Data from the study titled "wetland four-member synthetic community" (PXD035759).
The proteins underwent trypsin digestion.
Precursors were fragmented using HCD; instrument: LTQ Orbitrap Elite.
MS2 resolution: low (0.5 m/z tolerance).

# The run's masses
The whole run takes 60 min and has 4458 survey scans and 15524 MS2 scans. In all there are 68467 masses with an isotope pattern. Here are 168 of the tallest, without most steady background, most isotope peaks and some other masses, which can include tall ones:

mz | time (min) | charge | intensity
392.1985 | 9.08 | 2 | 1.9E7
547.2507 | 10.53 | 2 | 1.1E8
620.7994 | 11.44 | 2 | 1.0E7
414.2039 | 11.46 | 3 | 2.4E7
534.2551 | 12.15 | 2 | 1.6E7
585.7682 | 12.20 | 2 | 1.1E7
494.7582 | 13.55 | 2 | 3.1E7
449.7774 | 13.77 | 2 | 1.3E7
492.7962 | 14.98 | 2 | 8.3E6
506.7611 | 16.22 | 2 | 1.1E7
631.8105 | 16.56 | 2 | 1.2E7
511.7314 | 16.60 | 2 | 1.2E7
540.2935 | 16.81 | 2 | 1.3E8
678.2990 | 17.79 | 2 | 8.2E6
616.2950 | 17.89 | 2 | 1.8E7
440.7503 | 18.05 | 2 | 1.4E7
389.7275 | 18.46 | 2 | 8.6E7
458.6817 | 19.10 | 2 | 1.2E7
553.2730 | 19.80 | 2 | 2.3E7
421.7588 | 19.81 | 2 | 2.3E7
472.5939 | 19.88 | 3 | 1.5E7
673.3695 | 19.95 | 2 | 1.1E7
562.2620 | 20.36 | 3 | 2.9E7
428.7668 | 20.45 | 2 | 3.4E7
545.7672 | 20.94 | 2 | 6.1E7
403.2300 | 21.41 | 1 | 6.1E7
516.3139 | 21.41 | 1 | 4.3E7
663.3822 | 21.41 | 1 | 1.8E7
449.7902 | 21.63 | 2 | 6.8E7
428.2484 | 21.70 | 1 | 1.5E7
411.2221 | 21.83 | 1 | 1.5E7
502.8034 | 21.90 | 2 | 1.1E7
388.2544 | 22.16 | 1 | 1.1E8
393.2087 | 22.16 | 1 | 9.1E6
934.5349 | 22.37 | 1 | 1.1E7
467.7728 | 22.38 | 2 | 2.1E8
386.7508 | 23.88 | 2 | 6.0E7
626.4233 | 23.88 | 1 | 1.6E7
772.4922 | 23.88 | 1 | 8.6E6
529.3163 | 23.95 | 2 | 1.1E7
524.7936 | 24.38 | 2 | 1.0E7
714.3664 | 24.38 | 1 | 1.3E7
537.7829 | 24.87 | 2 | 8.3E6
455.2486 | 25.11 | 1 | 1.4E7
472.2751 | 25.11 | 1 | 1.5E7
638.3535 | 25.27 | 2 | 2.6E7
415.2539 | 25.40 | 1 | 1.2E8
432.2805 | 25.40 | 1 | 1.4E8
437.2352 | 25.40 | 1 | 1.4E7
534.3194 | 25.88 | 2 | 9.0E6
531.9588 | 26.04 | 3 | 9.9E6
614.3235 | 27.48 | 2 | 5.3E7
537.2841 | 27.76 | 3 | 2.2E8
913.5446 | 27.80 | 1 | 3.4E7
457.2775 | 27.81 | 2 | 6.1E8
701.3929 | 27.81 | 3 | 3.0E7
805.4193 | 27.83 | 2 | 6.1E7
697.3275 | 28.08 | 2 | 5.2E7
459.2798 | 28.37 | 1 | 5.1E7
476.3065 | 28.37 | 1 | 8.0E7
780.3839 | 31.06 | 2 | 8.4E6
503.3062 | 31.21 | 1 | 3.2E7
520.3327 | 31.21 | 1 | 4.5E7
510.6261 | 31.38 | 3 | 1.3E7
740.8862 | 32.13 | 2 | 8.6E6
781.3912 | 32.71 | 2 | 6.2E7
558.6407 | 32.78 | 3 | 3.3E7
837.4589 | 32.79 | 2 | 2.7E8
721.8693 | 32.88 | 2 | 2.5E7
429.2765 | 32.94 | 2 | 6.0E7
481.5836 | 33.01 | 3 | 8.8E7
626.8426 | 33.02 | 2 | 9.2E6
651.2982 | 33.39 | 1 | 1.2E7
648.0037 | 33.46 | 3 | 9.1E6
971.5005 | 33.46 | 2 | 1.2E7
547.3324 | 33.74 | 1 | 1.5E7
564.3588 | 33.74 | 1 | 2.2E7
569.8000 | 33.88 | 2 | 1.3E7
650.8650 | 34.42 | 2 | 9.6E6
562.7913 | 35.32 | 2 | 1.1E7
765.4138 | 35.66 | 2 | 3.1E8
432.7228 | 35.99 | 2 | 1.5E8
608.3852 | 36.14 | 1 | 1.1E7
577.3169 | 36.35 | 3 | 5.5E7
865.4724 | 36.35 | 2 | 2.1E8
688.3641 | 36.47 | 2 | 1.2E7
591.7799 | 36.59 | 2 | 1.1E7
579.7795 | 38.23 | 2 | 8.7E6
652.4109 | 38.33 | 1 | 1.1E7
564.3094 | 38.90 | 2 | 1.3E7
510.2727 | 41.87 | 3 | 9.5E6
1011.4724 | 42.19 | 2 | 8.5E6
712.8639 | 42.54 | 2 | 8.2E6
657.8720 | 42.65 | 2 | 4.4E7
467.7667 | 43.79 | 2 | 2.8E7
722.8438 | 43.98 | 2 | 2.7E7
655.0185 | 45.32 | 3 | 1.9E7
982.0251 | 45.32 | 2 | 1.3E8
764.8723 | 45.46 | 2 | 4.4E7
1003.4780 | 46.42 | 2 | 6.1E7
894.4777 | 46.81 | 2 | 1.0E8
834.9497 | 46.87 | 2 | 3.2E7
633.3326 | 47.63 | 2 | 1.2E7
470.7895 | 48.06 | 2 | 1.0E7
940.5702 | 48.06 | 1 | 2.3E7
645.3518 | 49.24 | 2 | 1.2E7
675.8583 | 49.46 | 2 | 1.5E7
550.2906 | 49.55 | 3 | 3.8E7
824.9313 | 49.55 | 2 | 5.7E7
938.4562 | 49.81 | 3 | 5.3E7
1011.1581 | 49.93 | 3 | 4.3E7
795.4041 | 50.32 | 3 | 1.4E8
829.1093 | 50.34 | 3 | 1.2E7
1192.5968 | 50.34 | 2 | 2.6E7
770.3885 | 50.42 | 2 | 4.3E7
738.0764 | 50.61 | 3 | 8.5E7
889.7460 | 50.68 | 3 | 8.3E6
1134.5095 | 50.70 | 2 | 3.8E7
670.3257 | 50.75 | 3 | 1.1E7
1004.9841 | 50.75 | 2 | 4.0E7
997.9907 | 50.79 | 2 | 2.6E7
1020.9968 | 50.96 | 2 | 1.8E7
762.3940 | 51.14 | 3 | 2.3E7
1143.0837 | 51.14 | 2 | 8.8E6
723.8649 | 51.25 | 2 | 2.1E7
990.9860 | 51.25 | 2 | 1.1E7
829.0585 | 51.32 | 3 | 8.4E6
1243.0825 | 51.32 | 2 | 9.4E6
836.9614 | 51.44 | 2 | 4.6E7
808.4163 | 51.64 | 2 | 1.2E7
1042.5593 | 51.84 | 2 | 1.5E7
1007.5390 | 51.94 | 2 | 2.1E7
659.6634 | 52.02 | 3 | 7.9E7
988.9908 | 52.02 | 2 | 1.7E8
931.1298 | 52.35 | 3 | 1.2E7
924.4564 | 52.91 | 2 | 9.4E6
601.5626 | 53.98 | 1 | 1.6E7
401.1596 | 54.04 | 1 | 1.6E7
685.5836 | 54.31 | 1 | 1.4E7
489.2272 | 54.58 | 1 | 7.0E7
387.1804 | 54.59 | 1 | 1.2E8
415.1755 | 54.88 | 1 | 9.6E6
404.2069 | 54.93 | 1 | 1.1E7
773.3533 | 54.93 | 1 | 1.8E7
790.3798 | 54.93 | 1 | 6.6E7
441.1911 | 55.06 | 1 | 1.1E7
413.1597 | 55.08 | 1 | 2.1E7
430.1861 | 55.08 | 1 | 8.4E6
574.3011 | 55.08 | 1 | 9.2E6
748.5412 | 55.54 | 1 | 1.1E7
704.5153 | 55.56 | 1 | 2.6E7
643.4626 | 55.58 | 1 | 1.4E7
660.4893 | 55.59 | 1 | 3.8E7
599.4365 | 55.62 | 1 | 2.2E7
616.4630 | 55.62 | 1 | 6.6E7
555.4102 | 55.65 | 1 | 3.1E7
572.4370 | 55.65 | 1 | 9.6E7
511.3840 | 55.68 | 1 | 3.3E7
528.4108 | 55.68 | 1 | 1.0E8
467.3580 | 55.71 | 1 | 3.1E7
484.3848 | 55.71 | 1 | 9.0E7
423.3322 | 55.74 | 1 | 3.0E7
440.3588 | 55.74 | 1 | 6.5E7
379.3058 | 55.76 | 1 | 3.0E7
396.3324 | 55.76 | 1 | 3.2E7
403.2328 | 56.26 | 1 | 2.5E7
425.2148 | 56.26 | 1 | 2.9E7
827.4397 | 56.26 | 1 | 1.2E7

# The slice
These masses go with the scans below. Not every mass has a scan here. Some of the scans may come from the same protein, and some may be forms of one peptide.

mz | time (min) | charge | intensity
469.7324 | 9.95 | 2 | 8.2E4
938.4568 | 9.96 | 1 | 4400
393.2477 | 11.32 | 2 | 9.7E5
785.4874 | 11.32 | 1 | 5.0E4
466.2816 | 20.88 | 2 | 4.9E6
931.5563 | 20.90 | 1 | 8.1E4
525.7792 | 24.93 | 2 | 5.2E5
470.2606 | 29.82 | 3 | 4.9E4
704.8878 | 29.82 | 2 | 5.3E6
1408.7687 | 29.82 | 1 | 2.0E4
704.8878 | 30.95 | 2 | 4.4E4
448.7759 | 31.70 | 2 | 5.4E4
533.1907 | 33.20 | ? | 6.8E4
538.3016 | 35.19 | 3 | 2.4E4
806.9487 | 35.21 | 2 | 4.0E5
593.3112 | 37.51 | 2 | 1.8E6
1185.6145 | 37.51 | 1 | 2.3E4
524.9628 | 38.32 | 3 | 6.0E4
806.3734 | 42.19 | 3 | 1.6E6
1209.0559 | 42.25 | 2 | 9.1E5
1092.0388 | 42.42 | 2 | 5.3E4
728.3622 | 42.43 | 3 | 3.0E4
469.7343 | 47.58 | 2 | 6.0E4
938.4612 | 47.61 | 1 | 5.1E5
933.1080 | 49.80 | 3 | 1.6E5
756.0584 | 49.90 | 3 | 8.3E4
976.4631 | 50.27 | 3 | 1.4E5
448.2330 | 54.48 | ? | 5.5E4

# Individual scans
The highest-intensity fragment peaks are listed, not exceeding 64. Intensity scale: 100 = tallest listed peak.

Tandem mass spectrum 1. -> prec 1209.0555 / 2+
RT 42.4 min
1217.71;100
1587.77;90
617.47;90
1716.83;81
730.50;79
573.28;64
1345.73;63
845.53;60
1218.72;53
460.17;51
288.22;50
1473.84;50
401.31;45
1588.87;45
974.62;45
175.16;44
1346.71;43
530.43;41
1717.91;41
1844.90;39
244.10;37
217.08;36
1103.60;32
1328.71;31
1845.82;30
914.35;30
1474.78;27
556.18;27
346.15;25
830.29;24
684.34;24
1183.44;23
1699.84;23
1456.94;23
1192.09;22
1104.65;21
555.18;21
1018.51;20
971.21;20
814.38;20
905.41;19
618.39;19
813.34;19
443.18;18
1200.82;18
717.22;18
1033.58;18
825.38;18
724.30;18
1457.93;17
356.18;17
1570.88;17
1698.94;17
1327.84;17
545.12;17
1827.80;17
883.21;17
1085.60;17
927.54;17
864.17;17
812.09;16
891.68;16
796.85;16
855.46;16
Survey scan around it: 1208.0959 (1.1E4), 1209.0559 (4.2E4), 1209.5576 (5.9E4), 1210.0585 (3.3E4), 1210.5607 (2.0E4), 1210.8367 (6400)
Assignment: SEENLQENQQNEEDLSEILR 99%
Protein: Lysine--tRNA ligase (lysS, B8I5W4)
Annotation:
175.16 → y1
217.08 → b2
288.22 → y2
346.15 → b3
401.31 → y3
443.18 → b4-17
460.17 → b4
530.43 → y4
555.18 → b5-18
556.18 → b5-17
573.28 → b5
617.47 → y5
618.39 → y5 isotope
684.34 → b6-17
730.50 → y6
813.34 → b7-17
830.29 → b7
845.53 → y7
927.54 → b8-17
974.62 → y8
1085.60 → y9-18
1103.60 → y9
1104.65 → y9 isotope
1183.44 → b10-17
1217.71 → y10
1218.72 → y10 isotope
1328.71 → y11-17
1345.73 → y11
1346.71 → y11 isotope
1473.84 → y12
1474.78 → y12 isotope
1587.77 → y13
1588.87 → y13 isotope
1699.84 → y14-17
1716.83 → y14
1717.91 → y14 isotope
1827.80 → y15-17
1844.90 → y15
1845.82 → y15 isotope

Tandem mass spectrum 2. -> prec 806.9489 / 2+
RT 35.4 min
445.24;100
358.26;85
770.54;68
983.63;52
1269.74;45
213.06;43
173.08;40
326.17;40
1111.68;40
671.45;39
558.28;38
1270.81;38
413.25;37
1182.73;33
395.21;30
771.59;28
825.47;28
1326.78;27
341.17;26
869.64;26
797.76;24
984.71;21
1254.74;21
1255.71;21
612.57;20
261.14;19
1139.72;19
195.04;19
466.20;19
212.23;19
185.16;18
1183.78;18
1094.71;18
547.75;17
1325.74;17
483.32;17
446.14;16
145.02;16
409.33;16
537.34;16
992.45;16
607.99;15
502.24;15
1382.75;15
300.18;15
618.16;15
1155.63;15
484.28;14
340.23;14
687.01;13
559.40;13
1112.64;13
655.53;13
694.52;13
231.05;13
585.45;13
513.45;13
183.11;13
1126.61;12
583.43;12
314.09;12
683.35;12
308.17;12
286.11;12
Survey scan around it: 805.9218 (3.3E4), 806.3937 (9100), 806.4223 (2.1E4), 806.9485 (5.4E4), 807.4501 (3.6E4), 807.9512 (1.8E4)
Assignment: ETLSAQNVVILSPNK 99%
Protein: UvrD-like helicase ATP-binding domain-containing protein (Ccel_1050, B8I9F0)
Annotation:
213.06 → b2-18
231.05 → b2
261.14 → y2
326.17 → b3-18
340.23 → y3-18
341.17 → y3-17
358.26 → y3
413.25 → b4-18
445.24 → y4
446.14 → y4 isotope
502.24 → b5
558.28 → y5
559.40 → y5 isotope
671.45 → y6
770.54 → y7
771.59 → y7 isotope
825.47 → b8-18
869.64 → y8
983.63 → y9
984.71 → y9 isotope
1094.71 → y10-17
1111.68 → y10
1112.64 → y10 isotope
1182.73 → y11
1183.78 → y11 isotope
1269.74 → y12
1270.81 → y12 isotope
1382.75 → y13

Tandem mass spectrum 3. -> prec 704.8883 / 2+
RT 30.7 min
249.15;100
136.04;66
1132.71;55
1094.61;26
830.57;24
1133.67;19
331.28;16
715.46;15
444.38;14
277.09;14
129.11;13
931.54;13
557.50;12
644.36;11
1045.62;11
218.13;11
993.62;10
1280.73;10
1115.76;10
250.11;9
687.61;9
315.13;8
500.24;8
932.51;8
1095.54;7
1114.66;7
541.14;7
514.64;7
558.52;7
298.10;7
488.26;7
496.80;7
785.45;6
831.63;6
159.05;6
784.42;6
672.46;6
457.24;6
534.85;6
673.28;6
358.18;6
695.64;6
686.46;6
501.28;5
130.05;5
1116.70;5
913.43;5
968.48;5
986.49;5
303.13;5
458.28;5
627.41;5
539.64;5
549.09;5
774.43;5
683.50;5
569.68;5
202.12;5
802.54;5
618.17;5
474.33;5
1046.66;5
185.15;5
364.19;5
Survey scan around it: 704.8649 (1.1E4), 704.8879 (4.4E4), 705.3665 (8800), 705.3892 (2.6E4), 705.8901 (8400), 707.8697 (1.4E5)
Assignment: YISNTGSEIILAK 99%
Protein: ABC3 transporter permease C-terminal domain-containing protein (Ccel_0856, B8I8J5)
Annotation:
129.11 → y1-18
218.13 → y2
249.15 → a2
277.09 → b2
331.28 → y3
364.19 → b3
444.38 → y4
557.50 → y5
686.46 → y6
830.57 → y8
831.63 → y8 isotope
931.54 → y9
932.51 → y9 isotope
1045.62 → y10
1046.66 → y10 isotope
1114.66 → y11-18
1132.71 → y11
1133.67 → y11 isotope

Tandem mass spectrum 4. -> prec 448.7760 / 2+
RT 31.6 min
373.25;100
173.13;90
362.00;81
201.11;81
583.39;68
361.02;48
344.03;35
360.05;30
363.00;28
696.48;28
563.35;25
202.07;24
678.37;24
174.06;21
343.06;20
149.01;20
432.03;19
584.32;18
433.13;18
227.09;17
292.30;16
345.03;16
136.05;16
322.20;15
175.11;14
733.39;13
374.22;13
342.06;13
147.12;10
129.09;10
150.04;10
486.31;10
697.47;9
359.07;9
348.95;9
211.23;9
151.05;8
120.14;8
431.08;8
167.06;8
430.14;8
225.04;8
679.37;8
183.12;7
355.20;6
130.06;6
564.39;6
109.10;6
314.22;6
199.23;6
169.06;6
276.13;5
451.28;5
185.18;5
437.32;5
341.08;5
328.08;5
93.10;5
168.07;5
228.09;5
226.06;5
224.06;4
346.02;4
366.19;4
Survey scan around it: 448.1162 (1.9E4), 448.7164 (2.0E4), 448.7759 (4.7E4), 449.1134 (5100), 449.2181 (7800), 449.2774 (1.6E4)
Assignment: SLLPLPEK 99%
Protein: Lysine--tRNA ligase (lysS, B8I5W4)
Annotation:
129.09 → y1-18
147.12 → y1
173.13 → a2
183.12 → b2-18
201.11 → b2
276.13 → y2
292.30 → y5^2
314.22 → b3
348.95 → y6^2
355.20 → y3-18
373.25 → y3
374.22 → y3 isotope
486.31 → y4
583.39 → y5
584.32 → y5 isotope
696.48 → y6
697.47 → y6 isotope

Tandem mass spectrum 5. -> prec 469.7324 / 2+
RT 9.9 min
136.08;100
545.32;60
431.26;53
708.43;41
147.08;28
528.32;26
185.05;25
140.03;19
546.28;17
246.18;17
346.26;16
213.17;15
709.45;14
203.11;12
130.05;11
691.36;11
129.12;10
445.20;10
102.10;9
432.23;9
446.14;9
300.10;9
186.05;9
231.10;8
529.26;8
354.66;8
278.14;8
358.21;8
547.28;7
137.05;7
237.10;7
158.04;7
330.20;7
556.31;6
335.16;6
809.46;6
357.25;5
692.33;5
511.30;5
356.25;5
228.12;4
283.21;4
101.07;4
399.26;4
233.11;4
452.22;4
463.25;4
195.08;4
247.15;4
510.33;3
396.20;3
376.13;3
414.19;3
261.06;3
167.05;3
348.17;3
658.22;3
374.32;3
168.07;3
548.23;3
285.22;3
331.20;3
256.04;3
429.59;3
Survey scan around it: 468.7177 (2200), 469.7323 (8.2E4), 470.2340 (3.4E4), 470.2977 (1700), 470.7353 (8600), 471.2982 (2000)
Assignment: ETYNGQVK 99%
Protein: IMP dehydrogenase/GMP reductase (Ccel_0394, B8I5W2)
Annotation:
102.10 → a1
129.12 → y1-18
130.05 → y1-17
136.08 → imm. Y
147.08 → y1
203.11 → a2
213.17 → b2-18
228.12 → y2-18
231.10 → b2
246.18 → y2
354.66 → y6^2
356.25 → y3-18
357.25 → y3-17
374.32 → y3
376.13 → b3-18
414.19 → y4-17
431.26 → y4
432.23 → y4 isotope
528.32 → y5-17
529.26 → y5-17 isotope
545.32 → y5
546.28 → y5 isotope
691.36 → y6-17
692.33 → y6-17 isotope
708.43 → y6
709.45 → y6 isotope
809.46 → y7

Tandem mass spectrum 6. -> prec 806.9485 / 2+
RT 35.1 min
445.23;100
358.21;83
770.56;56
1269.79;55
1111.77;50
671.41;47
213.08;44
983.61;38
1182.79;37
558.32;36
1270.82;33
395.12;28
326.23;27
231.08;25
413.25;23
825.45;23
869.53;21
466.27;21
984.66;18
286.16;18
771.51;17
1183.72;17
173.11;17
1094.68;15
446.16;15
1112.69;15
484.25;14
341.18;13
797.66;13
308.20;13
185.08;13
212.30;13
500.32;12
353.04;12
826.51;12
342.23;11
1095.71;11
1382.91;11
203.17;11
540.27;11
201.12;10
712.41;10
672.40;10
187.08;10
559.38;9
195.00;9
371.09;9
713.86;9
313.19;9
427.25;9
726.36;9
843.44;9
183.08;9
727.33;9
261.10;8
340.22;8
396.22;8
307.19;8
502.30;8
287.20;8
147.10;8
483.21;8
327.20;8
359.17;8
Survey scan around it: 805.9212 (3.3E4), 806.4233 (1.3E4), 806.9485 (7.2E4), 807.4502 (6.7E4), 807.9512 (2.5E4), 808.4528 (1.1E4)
The same precursor as scan 2 and at about the same time. Shared peaks include that scan's y6, y7, y8, y9, y10, y11, y12 and y13.
Assignment: ETLSAQNVVILSPNK 99%
Protein: UvrD-like helicase ATP-binding domain-containing protein (Ccel_1050, B8I9F0)
Annotation:
147.10 → y1
203.17 → a2
213.08 → b2-18
231.08 → b2
261.10 → y2
326.23 → b3-18
340.22 → y3-18
341.18 → y3-17
358.21 → y3
359.17 → y3 isotope
413.25 → b4-18
427.25 → y4-18
445.23 → y4
446.16 → y4 isotope
483.21 → y9-18^2
484.25 → b5-18
502.30 → b5
540.27 → y5-18
558.32 → y5
559.38 → y5 isotope
671.41 → y6
672.40 → y6 isotope
726.36 → b7-18
770.56 → y7
771.51 → y7 isotope
825.45 → b8-18
826.51 → b8-18 isotope
843.44 → b8
869.53 → y8
983.61 → y9
984.66 → y9 isotope
1111.77 → y10
1112.69 → y10 isotope
1182.79 → y11
1183.72 → y11 isotope
1269.79 → y12
1270.82 → y12 isotope
1382.91 → y13

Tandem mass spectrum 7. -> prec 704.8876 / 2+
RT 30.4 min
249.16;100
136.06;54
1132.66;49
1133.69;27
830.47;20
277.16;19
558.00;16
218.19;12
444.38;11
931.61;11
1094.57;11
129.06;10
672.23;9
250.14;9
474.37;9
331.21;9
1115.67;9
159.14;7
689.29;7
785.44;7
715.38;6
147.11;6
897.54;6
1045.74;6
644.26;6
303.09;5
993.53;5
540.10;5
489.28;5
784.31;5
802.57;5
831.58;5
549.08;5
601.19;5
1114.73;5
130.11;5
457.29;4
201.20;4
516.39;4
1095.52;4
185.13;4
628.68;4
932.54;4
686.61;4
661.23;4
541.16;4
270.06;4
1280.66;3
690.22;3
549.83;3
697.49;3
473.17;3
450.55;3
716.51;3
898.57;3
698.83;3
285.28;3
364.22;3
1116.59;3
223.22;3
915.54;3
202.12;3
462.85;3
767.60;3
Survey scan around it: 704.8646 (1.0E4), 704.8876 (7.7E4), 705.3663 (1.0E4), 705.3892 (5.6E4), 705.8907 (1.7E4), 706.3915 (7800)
The same precursor as scan 3 and at about the same time. Shared peaks include scan 3's y2, y3, y4, y6, y8, y9, y10 and y11.
Assignment: YISNTGSEIILAK 99%
Protein: ABC3 transporter permease C-terminal domain-containing protein (Ccel_0856, B8I8J5)
Annotation:
129.06 → y1-18
147.11 → y1
201.20 → y2-17
218.19 → y2
249.16 → a2
277.16 → b2
331.21 → y3
364.22 → b3
444.38 → y4
558.00 → y11-18^2
686.61 → y6
830.47 → y8
831.58 → y8 isotope
931.61 → y9
932.54 → y9 isotope
1045.74 → y10
1114.73 → y11-18
1115.67 → y11-17
1116.59 → y11-17 isotope
1132.66 → y11
1133.69 → y11 isotope

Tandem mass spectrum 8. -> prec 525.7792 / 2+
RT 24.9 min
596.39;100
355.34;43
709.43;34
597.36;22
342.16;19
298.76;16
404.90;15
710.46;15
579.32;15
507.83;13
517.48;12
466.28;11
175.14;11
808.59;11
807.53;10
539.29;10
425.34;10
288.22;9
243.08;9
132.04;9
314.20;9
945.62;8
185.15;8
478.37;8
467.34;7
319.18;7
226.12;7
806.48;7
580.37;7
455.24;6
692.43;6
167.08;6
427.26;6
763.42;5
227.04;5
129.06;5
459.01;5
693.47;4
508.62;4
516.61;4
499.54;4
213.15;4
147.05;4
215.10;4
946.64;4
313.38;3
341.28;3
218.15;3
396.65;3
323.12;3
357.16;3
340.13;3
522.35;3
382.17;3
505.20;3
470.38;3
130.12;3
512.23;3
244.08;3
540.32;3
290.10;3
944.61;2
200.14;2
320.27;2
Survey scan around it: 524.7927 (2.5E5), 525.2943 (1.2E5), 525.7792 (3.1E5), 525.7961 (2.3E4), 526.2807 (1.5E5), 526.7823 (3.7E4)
Assignment: (pyro)-QMVIGNHIR 99%
Protein: Methionine aminopeptidase (map, B8I801)
Annotation:
175.14 → y1
215.10 → a2
226.12 → b2-17
243.08 → b2
288.22 → y2
298.76 → y5^2
314.20 → a3
342.16 → b3
355.34 → y6^2
404.90 → y7^2
425.34 → y3
427.26 → a4
455.24 → b4
470.38 → y8^2
512.23 → b5
522.35 → y4-17
539.29 → y4
540.32 → y4 isotope
579.32 → y5-17
580.37 → y5-17 isotope
596.39 → y5
597.36 → y5 isotope
692.43 → y6-17
709.43 → y6
710.46 → y6 isotope
763.42 → b7
808.59 → y7

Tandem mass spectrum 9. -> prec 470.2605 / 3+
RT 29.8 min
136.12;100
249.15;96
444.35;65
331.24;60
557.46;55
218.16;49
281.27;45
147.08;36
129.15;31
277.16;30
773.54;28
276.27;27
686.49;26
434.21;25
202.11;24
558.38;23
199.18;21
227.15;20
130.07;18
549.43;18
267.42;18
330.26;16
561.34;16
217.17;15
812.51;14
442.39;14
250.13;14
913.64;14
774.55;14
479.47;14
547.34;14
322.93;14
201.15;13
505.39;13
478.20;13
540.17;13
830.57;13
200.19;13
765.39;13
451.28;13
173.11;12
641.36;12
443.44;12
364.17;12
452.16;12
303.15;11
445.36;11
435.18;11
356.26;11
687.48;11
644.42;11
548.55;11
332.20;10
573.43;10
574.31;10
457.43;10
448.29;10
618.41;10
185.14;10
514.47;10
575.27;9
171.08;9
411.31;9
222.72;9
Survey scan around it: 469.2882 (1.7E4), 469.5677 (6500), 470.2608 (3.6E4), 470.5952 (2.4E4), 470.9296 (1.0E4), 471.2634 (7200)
Same neutral mass as scan 7, at another charge. Recurring here: that scan's b2, b3, y1, y2, y3, y4, y6 and y8.
Assignment: YISNTGSEIILAK 99%
Protein: ABC3 transporter permease C-terminal domain-containing protein (Ccel_0856, B8I8J5)
Annotation:
129.15 → y1-18
136.12 → imm. Y
147.08 → y1
201.15 → y2-17
218.16 → y2
222.72 → y4^2
249.15 → a2
277.16 → b2
331.24 → y3
364.17 → b3
444.35 → y4
445.36 → y4 isotope
478.20 → b4
557.46 → y5
558.38 → y5 isotope
686.49 → y6
687.48 → y6 isotope
773.54 → y7
774.55 → y7 isotope
830.57 → y8

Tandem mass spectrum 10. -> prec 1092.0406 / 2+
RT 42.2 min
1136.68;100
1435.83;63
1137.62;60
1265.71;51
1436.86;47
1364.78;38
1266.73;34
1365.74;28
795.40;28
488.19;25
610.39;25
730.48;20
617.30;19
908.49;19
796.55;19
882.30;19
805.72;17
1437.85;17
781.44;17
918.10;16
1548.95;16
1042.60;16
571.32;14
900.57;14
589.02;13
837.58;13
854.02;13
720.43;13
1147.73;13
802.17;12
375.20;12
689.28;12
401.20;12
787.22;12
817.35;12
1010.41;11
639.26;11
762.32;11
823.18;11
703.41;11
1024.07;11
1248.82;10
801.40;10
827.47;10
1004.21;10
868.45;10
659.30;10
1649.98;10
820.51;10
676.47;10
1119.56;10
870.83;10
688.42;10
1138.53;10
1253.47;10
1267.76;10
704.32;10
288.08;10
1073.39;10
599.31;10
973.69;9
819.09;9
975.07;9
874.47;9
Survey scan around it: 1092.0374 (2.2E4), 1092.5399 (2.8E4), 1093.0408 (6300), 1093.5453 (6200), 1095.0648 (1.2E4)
Assignment: LESGM(ox)TIAVEPMINAGGYSVK 90%
Protein: Methionine aminopeptidase (map, B8I801)
Annotation:
610.39 → y6
617.30 → b6-18
720.43 → a7
730.48 → b7-18
795.40 → y8
796.55 → y8 isotope
801.40 → b8-18
900.57 → b9-18
908.49 → y9
1136.68 → y11
1137.62 → y11 isotope
1265.71 → y12
1266.73 → y12 isotope
1364.78 → y13
1365.74 → y13 isotope
1435.83 → y14
1436.86 → y14 isotope
1548.95 → y15
1649.98 → y16

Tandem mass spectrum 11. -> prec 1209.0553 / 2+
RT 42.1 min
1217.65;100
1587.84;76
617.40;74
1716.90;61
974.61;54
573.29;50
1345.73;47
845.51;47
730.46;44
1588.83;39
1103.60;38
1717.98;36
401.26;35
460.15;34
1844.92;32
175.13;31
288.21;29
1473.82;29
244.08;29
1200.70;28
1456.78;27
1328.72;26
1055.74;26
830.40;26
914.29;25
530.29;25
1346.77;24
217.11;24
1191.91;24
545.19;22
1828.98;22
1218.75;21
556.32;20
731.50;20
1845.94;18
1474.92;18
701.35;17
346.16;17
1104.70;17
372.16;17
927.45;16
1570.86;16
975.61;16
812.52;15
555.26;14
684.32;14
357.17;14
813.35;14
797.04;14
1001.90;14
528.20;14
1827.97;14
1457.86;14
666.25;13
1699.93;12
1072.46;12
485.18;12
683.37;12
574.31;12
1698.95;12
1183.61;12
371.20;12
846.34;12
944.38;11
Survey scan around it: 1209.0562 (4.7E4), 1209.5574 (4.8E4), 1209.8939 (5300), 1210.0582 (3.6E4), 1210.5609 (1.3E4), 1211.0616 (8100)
The same precursor as scan 1 and at about the same time. The peaks in common include that scan's y8, y9, y10, y11, y12, y13, y14 and y15.
Assignment: SEENLQENQQNEEDLSEILR 99%
Protein: Lysine--tRNA ligase (lysS, B8I5W4)
Annotation:
175.13 → y1
217.11 → b2
288.21 → y2
346.16 → b3
401.26 → y3
460.15 → b4
530.29 → y4
555.26 → b5-18
556.32 → b5-17
573.29 → b5
574.31 → b5 isotope
617.40 → y5
683.37 → b6-18
684.32 → b6-17
701.35 → b6
730.46 → y6
731.50 → y6 isotope
812.52 → b7-18
830.40 → b7
845.51 → y7
846.34 → y7 isotope
927.45 → b8-17
944.38 → b8
974.61 → y8
975.61 → y8 isotope
1072.46 → b9
1103.60 → y9
1104.70 → y9 isotope
1183.61 → b10-17
1217.65 → y10
1218.75 → y10 isotope
1328.72 → y11-17
1345.73 → y11
1346.77 → y11 isotope
1456.78 → y12-17
1457.86 → y12-17 isotope
1473.82 → y12
1474.92 → y12 isotope
1570.86 → y13-17
1587.84 → y13
1588.83 → y13 isotope
1716.90 → y14
1717.98 → y14 isotope
1827.97 → y15-17
1844.92 → y15
1845.94 → y15 isotope

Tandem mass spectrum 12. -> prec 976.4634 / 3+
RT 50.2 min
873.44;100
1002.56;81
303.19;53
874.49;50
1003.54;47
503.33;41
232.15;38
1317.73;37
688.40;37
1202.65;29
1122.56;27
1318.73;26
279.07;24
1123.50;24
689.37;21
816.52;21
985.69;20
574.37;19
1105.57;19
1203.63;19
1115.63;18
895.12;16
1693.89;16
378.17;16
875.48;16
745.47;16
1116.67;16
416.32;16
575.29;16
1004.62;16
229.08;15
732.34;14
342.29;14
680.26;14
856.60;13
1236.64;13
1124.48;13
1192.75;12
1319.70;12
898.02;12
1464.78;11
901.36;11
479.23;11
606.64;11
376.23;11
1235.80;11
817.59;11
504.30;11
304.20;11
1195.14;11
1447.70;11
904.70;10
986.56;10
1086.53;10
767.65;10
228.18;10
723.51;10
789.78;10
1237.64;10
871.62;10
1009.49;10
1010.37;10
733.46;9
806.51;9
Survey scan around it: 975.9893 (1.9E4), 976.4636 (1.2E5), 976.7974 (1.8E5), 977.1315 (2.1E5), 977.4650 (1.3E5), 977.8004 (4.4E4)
Assignment: YDVTNSSQNIINNFDSLEGQNASIAGR 99%
Protein: Lysine--tRNA ligase (lysS, B8I5W4)
Annotation:
232.15 → y2
279.07 → b2
303.19 → y3
378.17 → b3
416.32 → y4
479.23 → b4
503.33 → y5
504.30 → y5 isotope
574.37 → y6
680.26 → b6
688.40 → y7
689.37 → y7 isotope
723.51 → b13-18^2
732.34 → b13^2
789.78 → y15^2
816.52 → y8
817.59 → y8 isotope
873.44 → y9
874.49 → y9 isotope
898.02 → b16-18^2
1002.56 → y10
1003.54 → y10 isotope
1009.49 → b9
1105.57 → b10-17
1115.63 → y11
1116.67 → y11 isotope
1122.56 → b10
1123.50 → b10 isotope
1202.65 → y12
1203.63 → y12 isotope
1317.73 → y13
1318.73 → y13 isotope
1447.70 → y14-17
1464.78 → y14

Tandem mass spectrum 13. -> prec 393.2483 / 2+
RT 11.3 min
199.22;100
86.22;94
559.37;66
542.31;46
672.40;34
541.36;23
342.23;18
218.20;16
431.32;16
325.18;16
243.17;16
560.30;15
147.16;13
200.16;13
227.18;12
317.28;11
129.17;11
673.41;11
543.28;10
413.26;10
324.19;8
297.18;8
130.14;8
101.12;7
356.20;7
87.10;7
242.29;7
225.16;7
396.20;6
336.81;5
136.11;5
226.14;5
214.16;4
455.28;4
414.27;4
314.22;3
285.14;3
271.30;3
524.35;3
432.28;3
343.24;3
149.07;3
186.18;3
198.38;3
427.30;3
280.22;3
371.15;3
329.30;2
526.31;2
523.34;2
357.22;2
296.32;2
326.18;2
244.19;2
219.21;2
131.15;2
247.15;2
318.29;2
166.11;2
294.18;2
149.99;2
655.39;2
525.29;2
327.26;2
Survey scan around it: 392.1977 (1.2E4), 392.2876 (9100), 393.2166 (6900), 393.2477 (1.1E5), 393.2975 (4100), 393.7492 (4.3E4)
Assignment: LIQNVAK 95%
Protein: UvrD-like helicase ATP-binding domain-containing protein (Ccel_1050, B8I9F0)
Annotation:
129.17 → y1-18
147.16 → y1
199.22 → a2
218.20 → y2
227.18 → b2
280.22 → y5^2
317.28 → y3
413.26 → y4-18
431.32 → y4
432.28 → y4 isotope
541.36 → y5-18
542.31 → y5-17
543.28 → y5-17 isotope
559.37 → y5
560.30 → y5 isotope
672.40 → y6
673.41 → y6 isotope

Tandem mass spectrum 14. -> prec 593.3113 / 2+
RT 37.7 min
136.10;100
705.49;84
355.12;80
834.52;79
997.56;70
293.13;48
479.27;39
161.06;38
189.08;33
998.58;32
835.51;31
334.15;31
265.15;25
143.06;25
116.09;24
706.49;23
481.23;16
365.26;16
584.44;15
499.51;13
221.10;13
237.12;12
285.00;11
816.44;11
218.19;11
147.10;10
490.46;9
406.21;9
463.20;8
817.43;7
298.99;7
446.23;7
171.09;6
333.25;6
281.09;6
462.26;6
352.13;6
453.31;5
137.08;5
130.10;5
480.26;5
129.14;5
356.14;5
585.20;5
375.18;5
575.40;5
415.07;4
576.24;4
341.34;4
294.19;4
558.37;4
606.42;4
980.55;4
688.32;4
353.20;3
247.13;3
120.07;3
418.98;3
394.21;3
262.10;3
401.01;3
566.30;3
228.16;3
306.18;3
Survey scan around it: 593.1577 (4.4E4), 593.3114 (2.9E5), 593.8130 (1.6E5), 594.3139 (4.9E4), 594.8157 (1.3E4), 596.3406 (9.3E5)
Assignment: STYEIINFAK 99%
Protein: UvrD-like helicase ATP-binding domain-containing protein (Ccel_1050, B8I9F0)
Annotation:
120.07 → imm. F
129.14 → y1-18
130.10 → y1-17
136.10 → imm. Y
147.10 → y1
161.06 → a2
171.09 → b2-18
189.08 → b2
218.19 → y2
334.15 → b3-18
352.13 → b3
365.26 → y3
453.31 → a4
462.26 → y4-17
463.20 → b4-18
479.27 → y4
480.26 → y4 isotope
481.23 → b4
490.46 → y8-18^2
499.51 → y8^2
566.30 → a5
575.40 → y5-17
584.44 → precursor-18^2
705.49 → y6
706.49 → y6 isotope
816.44 → y7-18
834.52 → y7
835.51 → y7 isotope
980.55 → y8-17
997.56 → y8
998.58 → y8 isotope

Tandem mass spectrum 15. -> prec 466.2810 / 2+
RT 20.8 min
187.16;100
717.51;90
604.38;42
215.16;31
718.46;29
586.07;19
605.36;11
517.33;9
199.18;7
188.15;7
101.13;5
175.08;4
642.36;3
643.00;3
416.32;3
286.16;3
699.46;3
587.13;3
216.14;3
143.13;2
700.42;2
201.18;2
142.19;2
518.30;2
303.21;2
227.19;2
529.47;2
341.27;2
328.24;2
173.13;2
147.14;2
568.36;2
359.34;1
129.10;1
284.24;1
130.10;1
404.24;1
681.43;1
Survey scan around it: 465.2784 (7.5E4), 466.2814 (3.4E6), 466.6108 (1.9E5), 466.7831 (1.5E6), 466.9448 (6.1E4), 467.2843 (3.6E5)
Assignment: TIISTIQR 99%
Protein: UvrD-like helicase ATP-binding domain-containing protein (Ccel_1050, B8I9F0)
Annotation:
175.08 → y1
187.16 → a2
215.16 → b2
286.16 → y2-17
303.21 → y2
328.24 → b3
416.32 → y3
517.33 → y4
518.30 → y4 isotope
604.38 → y5
605.36 → y5 isotope
699.46 → y6-18
717.51 → y6
718.46 → y6 isotope

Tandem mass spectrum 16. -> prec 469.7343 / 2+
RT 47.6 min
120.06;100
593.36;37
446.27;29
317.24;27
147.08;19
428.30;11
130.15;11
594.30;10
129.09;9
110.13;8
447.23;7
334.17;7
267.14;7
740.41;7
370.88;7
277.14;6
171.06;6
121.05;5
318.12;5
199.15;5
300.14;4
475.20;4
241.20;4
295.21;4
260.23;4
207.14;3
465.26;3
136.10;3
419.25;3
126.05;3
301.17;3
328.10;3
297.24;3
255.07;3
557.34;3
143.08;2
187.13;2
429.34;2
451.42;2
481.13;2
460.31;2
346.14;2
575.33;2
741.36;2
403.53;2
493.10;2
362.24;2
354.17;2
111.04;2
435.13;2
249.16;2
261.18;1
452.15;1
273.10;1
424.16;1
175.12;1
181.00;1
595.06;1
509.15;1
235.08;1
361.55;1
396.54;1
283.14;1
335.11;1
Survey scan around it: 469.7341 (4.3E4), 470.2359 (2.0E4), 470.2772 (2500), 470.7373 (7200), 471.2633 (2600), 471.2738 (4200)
Assignment: (pyro)-QSFFEGLK 99%
Protein: Methionine aminopeptidase (map, B8I801)
Annotation:
120.06 → imm. F
129.09 → y1-18
130.15 → y1-17
147.08 → y1
171.06 → a2
199.15 → b2
260.23 → y2
297.24 → y5^2
300.14 → y3-17
317.24 → y3
328.10 → b3-18
346.14 → b3
428.30 → y4-18
446.27 → y4
447.23 → y4 isotope
465.26 → a4
475.20 → b4-18
593.36 → y5
594.30 → y5 isotope
740.41 → y6
741.36 → y6 isotope

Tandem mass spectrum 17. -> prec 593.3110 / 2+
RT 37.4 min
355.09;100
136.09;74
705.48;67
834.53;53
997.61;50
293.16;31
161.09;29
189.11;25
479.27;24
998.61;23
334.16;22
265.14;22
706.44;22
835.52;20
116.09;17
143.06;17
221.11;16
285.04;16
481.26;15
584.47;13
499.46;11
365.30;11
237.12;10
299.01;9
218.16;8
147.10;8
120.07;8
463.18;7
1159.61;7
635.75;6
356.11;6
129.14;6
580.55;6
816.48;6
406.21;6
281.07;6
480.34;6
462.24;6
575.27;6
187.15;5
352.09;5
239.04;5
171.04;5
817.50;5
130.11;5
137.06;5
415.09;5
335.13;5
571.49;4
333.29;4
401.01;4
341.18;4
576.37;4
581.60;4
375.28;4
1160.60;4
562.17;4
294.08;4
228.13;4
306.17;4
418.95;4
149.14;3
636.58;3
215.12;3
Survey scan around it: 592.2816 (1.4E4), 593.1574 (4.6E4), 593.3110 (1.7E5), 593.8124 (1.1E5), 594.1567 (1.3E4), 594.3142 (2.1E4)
The same precursor as scan 14 and at about the same time. The peaks in common include that scan's y1, y2, y3, y4, y6, y7, y8 and y8^2.
Assignment: STYEIINFAK 99%
Protein: UvrD-like helicase ATP-binding domain-containing protein (Ccel_1050, B8I9F0)
Annotation:
120.07 → imm. F
129.14 → y1-18
136.09 → imm. Y
147.10 → y1
161.09 → a2
171.04 → b2-18
189.11 → b2
218.16 → y2
334.16 → b3-18
352.09 → b3
365.30 → y3
462.24 → y4-17
463.18 → b4-18
479.27 → y4
480.34 → y4 isotope
481.26 → b4
499.46 → y8^2
575.27 → y5-17
584.47 → precursor-18^2
705.48 → y6
706.44 → y6 isotope
816.48 → y7-18
834.53 → y7
835.52 → y7 isotope
997.61 → y8
998.61 → y8 isotope

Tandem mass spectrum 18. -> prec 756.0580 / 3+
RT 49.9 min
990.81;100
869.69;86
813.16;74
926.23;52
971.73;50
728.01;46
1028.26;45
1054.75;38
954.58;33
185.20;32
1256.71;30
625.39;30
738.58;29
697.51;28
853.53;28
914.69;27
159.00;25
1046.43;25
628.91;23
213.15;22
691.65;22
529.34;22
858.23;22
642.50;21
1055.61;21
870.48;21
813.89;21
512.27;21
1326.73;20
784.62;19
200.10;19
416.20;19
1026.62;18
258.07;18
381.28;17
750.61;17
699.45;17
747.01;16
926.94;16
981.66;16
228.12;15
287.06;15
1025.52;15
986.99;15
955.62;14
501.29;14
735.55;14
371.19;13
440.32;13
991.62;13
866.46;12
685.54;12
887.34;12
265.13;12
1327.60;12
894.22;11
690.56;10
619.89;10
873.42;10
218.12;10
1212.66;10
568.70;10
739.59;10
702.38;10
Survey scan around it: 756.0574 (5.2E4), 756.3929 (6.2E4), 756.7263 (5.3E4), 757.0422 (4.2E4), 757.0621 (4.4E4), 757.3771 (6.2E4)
Assignment: SAQELLGLKDGEATDIIMYAK 99%
Protein: ABC3 transporter permease C-terminal domain-containing protein (Ccel_0856, B8I8J5)
Annotation:
159.00 → b2
218.12 → y2
287.06 → b3
381.28 → y3
416.20 → b4
501.29 → a5
512.27 → y4
529.34 → b5
625.39 → y5
642.50 → b6
699.45 → b7
728.01 → y13^2
738.58 → y6
739.59 → y6 isotope
784.62 → y14^2
813.16 → y15^2
853.53 → y7
869.69 → y16^2
926.23 → y17^2
954.58 → y8
955.62 → y8 isotope
981.66 → y18-18^2
990.81 → y18^2
1025.52 → y9
1054.75 → y19^2
1326.73 → y12
1327.60 → y12 isotope

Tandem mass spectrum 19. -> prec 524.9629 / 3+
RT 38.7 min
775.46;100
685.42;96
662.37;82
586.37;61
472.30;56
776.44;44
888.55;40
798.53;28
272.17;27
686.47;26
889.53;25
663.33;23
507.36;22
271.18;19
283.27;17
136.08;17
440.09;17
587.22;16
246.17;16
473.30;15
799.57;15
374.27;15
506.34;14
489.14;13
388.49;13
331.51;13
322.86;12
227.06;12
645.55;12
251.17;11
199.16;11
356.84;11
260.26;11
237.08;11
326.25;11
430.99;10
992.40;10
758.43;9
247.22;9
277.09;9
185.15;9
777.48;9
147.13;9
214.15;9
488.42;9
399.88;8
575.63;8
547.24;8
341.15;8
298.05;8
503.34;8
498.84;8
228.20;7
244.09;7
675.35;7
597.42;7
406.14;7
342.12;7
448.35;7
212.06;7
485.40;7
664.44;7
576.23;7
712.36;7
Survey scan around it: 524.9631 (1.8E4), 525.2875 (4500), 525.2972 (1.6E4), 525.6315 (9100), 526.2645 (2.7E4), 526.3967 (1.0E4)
Assignment: QRYVDLIVNPEVK 98%
Protein: Lysine--tRNA ligase (lysS, B8I5W4)
Annotation:
136.08 → imm. Y
147.13 → y1
246.17 → y2
388.49 → b6^2
399.88 → y7^2
448.35 → b3
472.30 → y4
473.30 → y4 isotope
485.40 → b8-18^2
547.24 → b4
586.37 → y5
587.22 → y5 isotope
662.37 → b5
663.33 → b5 isotope
685.42 → y6
686.47 → y6 isotope
775.46 → b6
776.44 → b6 isotope
798.53 → y7
799.57 → y7 isotope
888.55 → b7
889.53 → b7 isotope

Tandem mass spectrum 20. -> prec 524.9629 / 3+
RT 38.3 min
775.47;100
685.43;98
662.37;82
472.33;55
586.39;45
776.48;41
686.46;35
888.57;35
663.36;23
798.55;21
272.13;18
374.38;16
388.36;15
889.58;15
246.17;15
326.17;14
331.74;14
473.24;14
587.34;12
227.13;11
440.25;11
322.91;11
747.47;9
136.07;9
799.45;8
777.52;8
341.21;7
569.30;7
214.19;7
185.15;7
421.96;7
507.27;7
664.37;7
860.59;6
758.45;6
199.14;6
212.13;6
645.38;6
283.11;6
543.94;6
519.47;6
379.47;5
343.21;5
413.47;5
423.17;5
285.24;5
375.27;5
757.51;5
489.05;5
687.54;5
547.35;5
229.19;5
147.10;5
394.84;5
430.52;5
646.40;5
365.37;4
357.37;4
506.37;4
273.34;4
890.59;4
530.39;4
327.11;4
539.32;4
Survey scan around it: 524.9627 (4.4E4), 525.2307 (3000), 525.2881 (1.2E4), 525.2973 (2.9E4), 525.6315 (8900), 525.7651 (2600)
Same precursor as scan 19 and at about the same time. Shared peaks include scan 19's b6^2, b7, y1, y2, y4, y5, y6 and y7.
Assignment: QRYVDLIVNPEVK 99%
Protein: Lysine--tRNA ligase (lysS, B8I5W4)
Annotation:
136.07 → imm. Y
147.10 → y1
229.19 → y2-17
246.17 → y2
285.24 → b2
322.91 → b5-18^2
331.74 → b5^2
343.21 → y6^2
388.36 → b6^2
472.33 → y4
473.24 → y4 isotope
547.35 → b4
569.30 → y5-17
586.39 → y5
587.34 → y5 isotope
662.37 → b5
663.36 → b5 isotope
685.43 → y6
686.46 → y6 isotope
747.47 → a6
758.45 → b6-17
775.47 → b6
776.48 → b6 isotope
798.55 → y7
799.45 → y7 isotope
888.57 → b7
889.58 → b7 isotope

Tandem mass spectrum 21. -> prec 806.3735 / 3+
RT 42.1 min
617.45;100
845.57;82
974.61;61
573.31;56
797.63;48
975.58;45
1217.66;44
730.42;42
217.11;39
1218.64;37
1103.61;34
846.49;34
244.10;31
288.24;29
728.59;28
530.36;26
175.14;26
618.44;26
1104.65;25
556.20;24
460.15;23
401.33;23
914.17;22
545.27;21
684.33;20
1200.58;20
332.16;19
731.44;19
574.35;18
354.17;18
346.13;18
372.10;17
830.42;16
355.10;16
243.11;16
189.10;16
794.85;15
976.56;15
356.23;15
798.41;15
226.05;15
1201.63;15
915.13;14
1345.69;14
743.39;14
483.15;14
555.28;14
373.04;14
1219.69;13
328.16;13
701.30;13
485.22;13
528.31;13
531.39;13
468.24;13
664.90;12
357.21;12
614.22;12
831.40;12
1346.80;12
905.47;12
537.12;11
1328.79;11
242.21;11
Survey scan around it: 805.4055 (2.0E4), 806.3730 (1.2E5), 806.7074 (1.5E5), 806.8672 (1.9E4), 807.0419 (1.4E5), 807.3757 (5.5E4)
Same neutral mass as scan 1, in a different charge state and at about the same time. The peaks in common include that scan's y4, y5, y6, y7, y8, y9, y10 and y11.
Assignment: SEENLQENQQNEEDLSEILR 99%
Protein: Lysine--tRNA ligase (lysS, B8I5W4)
Annotation:
175.14 → y1
189.10 → a2
217.11 → b2
288.24 → y2
328.16 → b3-18
346.13 → b3
401.33 → y3
460.15 → b4
530.36 → y4
545.27 → a5
555.28 → b5-18
573.31 → b5
574.35 → b5 isotope
617.45 → y5
618.44 → y5 isotope
684.33 → b6-17
701.30 → b6
728.59 → y12-18^2
730.42 → y6
731.44 → y6 isotope
794.85 → y13^2
830.42 → b7
845.57 → y7
846.49 → y7 isotope
914.17 → y15-18^2
974.61 → y8
975.58 → y8 isotope
1103.61 → y9
1104.65 → y9 isotope
1200.58 → b10
1201.63 → b10 isotope
1217.66 → y10
1218.64 → y10 isotope
1345.69 → y11
1346.80 → y11 isotope

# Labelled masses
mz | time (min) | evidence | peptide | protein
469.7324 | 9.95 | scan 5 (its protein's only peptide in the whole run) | ETYNGQVK | IMP dehydrogenase/GMP reductase (B8I5W2) (rests on one peptide)
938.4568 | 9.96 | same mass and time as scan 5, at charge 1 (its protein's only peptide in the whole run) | ETYNGQVK | IMP dehydrogenase/GMP reductase (B8I5W2) (rests on one peptide)
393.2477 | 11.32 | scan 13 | LIQNVAK | UvrD-like helicase ATP-binding domain-containing protein (B8I9F0)
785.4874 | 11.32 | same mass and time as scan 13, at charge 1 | LIQNVAK | UvrD-like helicase ATP-binding domain-containing protein (B8I9F0)
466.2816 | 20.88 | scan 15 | TIISTIQR | UvrD-like helicase ATP-binding domain-containing protein (B8I9F0)
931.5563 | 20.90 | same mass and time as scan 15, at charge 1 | TIISTIQR | UvrD-like helicase ATP-binding domain-containing protein (B8I9F0)
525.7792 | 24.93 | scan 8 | (pyro)-QMVIGNHIR | map
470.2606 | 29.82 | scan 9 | YISNTGSEIILAK | ABC3 transporter permease C-terminal domain-containing protein (B8I8J5)
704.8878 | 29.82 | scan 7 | YISNTGSEIILAK | ABC3 transporter permease C-terminal domain-containing protein (B8I8J5)
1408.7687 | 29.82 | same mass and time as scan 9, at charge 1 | YISNTGSEIILAK | ABC3 transporter permease C-terminal domain-containing protein (B8I8J5)
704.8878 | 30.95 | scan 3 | YISNTGSEIILAK | ABC3 transporter permease C-terminal domain-containing protein (B8I8J5)
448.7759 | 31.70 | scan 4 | SLLPLPEK | lysS
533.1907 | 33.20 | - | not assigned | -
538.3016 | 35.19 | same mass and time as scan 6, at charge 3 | ETLSAQNVVILSPNK | UvrD-like helicase ATP-binding domain-containing protein (B8I9F0)
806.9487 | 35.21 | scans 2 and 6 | ETLSAQNVVILSPNK | UvrD-like helicase ATP-binding domain-containing protein (B8I9F0)
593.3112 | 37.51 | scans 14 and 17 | STYEIINFAK | UvrD-like helicase ATP-binding domain-containing protein (B8I9F0)
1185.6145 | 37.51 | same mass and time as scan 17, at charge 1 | STYEIINFAK | UvrD-like helicase ATP-binding domain-containing protein (B8I9F0)
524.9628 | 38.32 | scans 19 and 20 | QRYVDLIVNPEVK | lysS
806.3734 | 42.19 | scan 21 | SEENLQENQQNEEDLSEILR | lysS
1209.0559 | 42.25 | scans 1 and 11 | SEENLQENQQNEEDLSEILR | lysS
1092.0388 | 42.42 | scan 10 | LESGM(ox)TIAVEPMINAGGYSVK | map
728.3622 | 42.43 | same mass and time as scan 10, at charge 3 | LESGM(ox)TIAVEPMINAGGYSVK | map
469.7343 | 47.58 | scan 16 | (pyro)-QSFFEGLK | map
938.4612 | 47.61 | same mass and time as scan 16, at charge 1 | (pyro)-QSFFEGLK | map
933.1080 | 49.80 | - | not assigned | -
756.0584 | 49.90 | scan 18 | SAQELLGLKDGEATDIIMYAK | ABC3 transporter permease C-terminal domain-containing protein (B8I8J5)
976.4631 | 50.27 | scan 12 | YDVTNSSQNIINNFDSLEGQNASIAGR | lysS
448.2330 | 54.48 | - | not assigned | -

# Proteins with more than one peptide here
- Scans 1, 4, 11, 12, 19, 20 and 21: 4 peptides of Lysine--tRNA ligase (lysS, B8I5W4). These scans cover residues 2-21, 43-69, 144-151 and 164-176 of its 499 residues.
- Scans 2, 6, 13, 14, 15 and 17: 4 peptides of UvrD-like helicase ATP-binding domain-containing protein (Ccel_1050, B8I9F0). These scans cover residues 218-225, 266-280 and 547-563 of its 702 residues.
- Scans 3, 7, 9 and 18: 2 peptides of ABC3 transporter permease C-terminal domain-containing protein (Ccel_0856, B8I8J5). These scans cover residues 146-158 and 213-233 of its 417 residues.
- Scans 8, 10 and 16: 3 peptides of Methionine aminopeptidase (map, B8I801). These scans cover residues 135-151 and 199-219 of its 255 residues.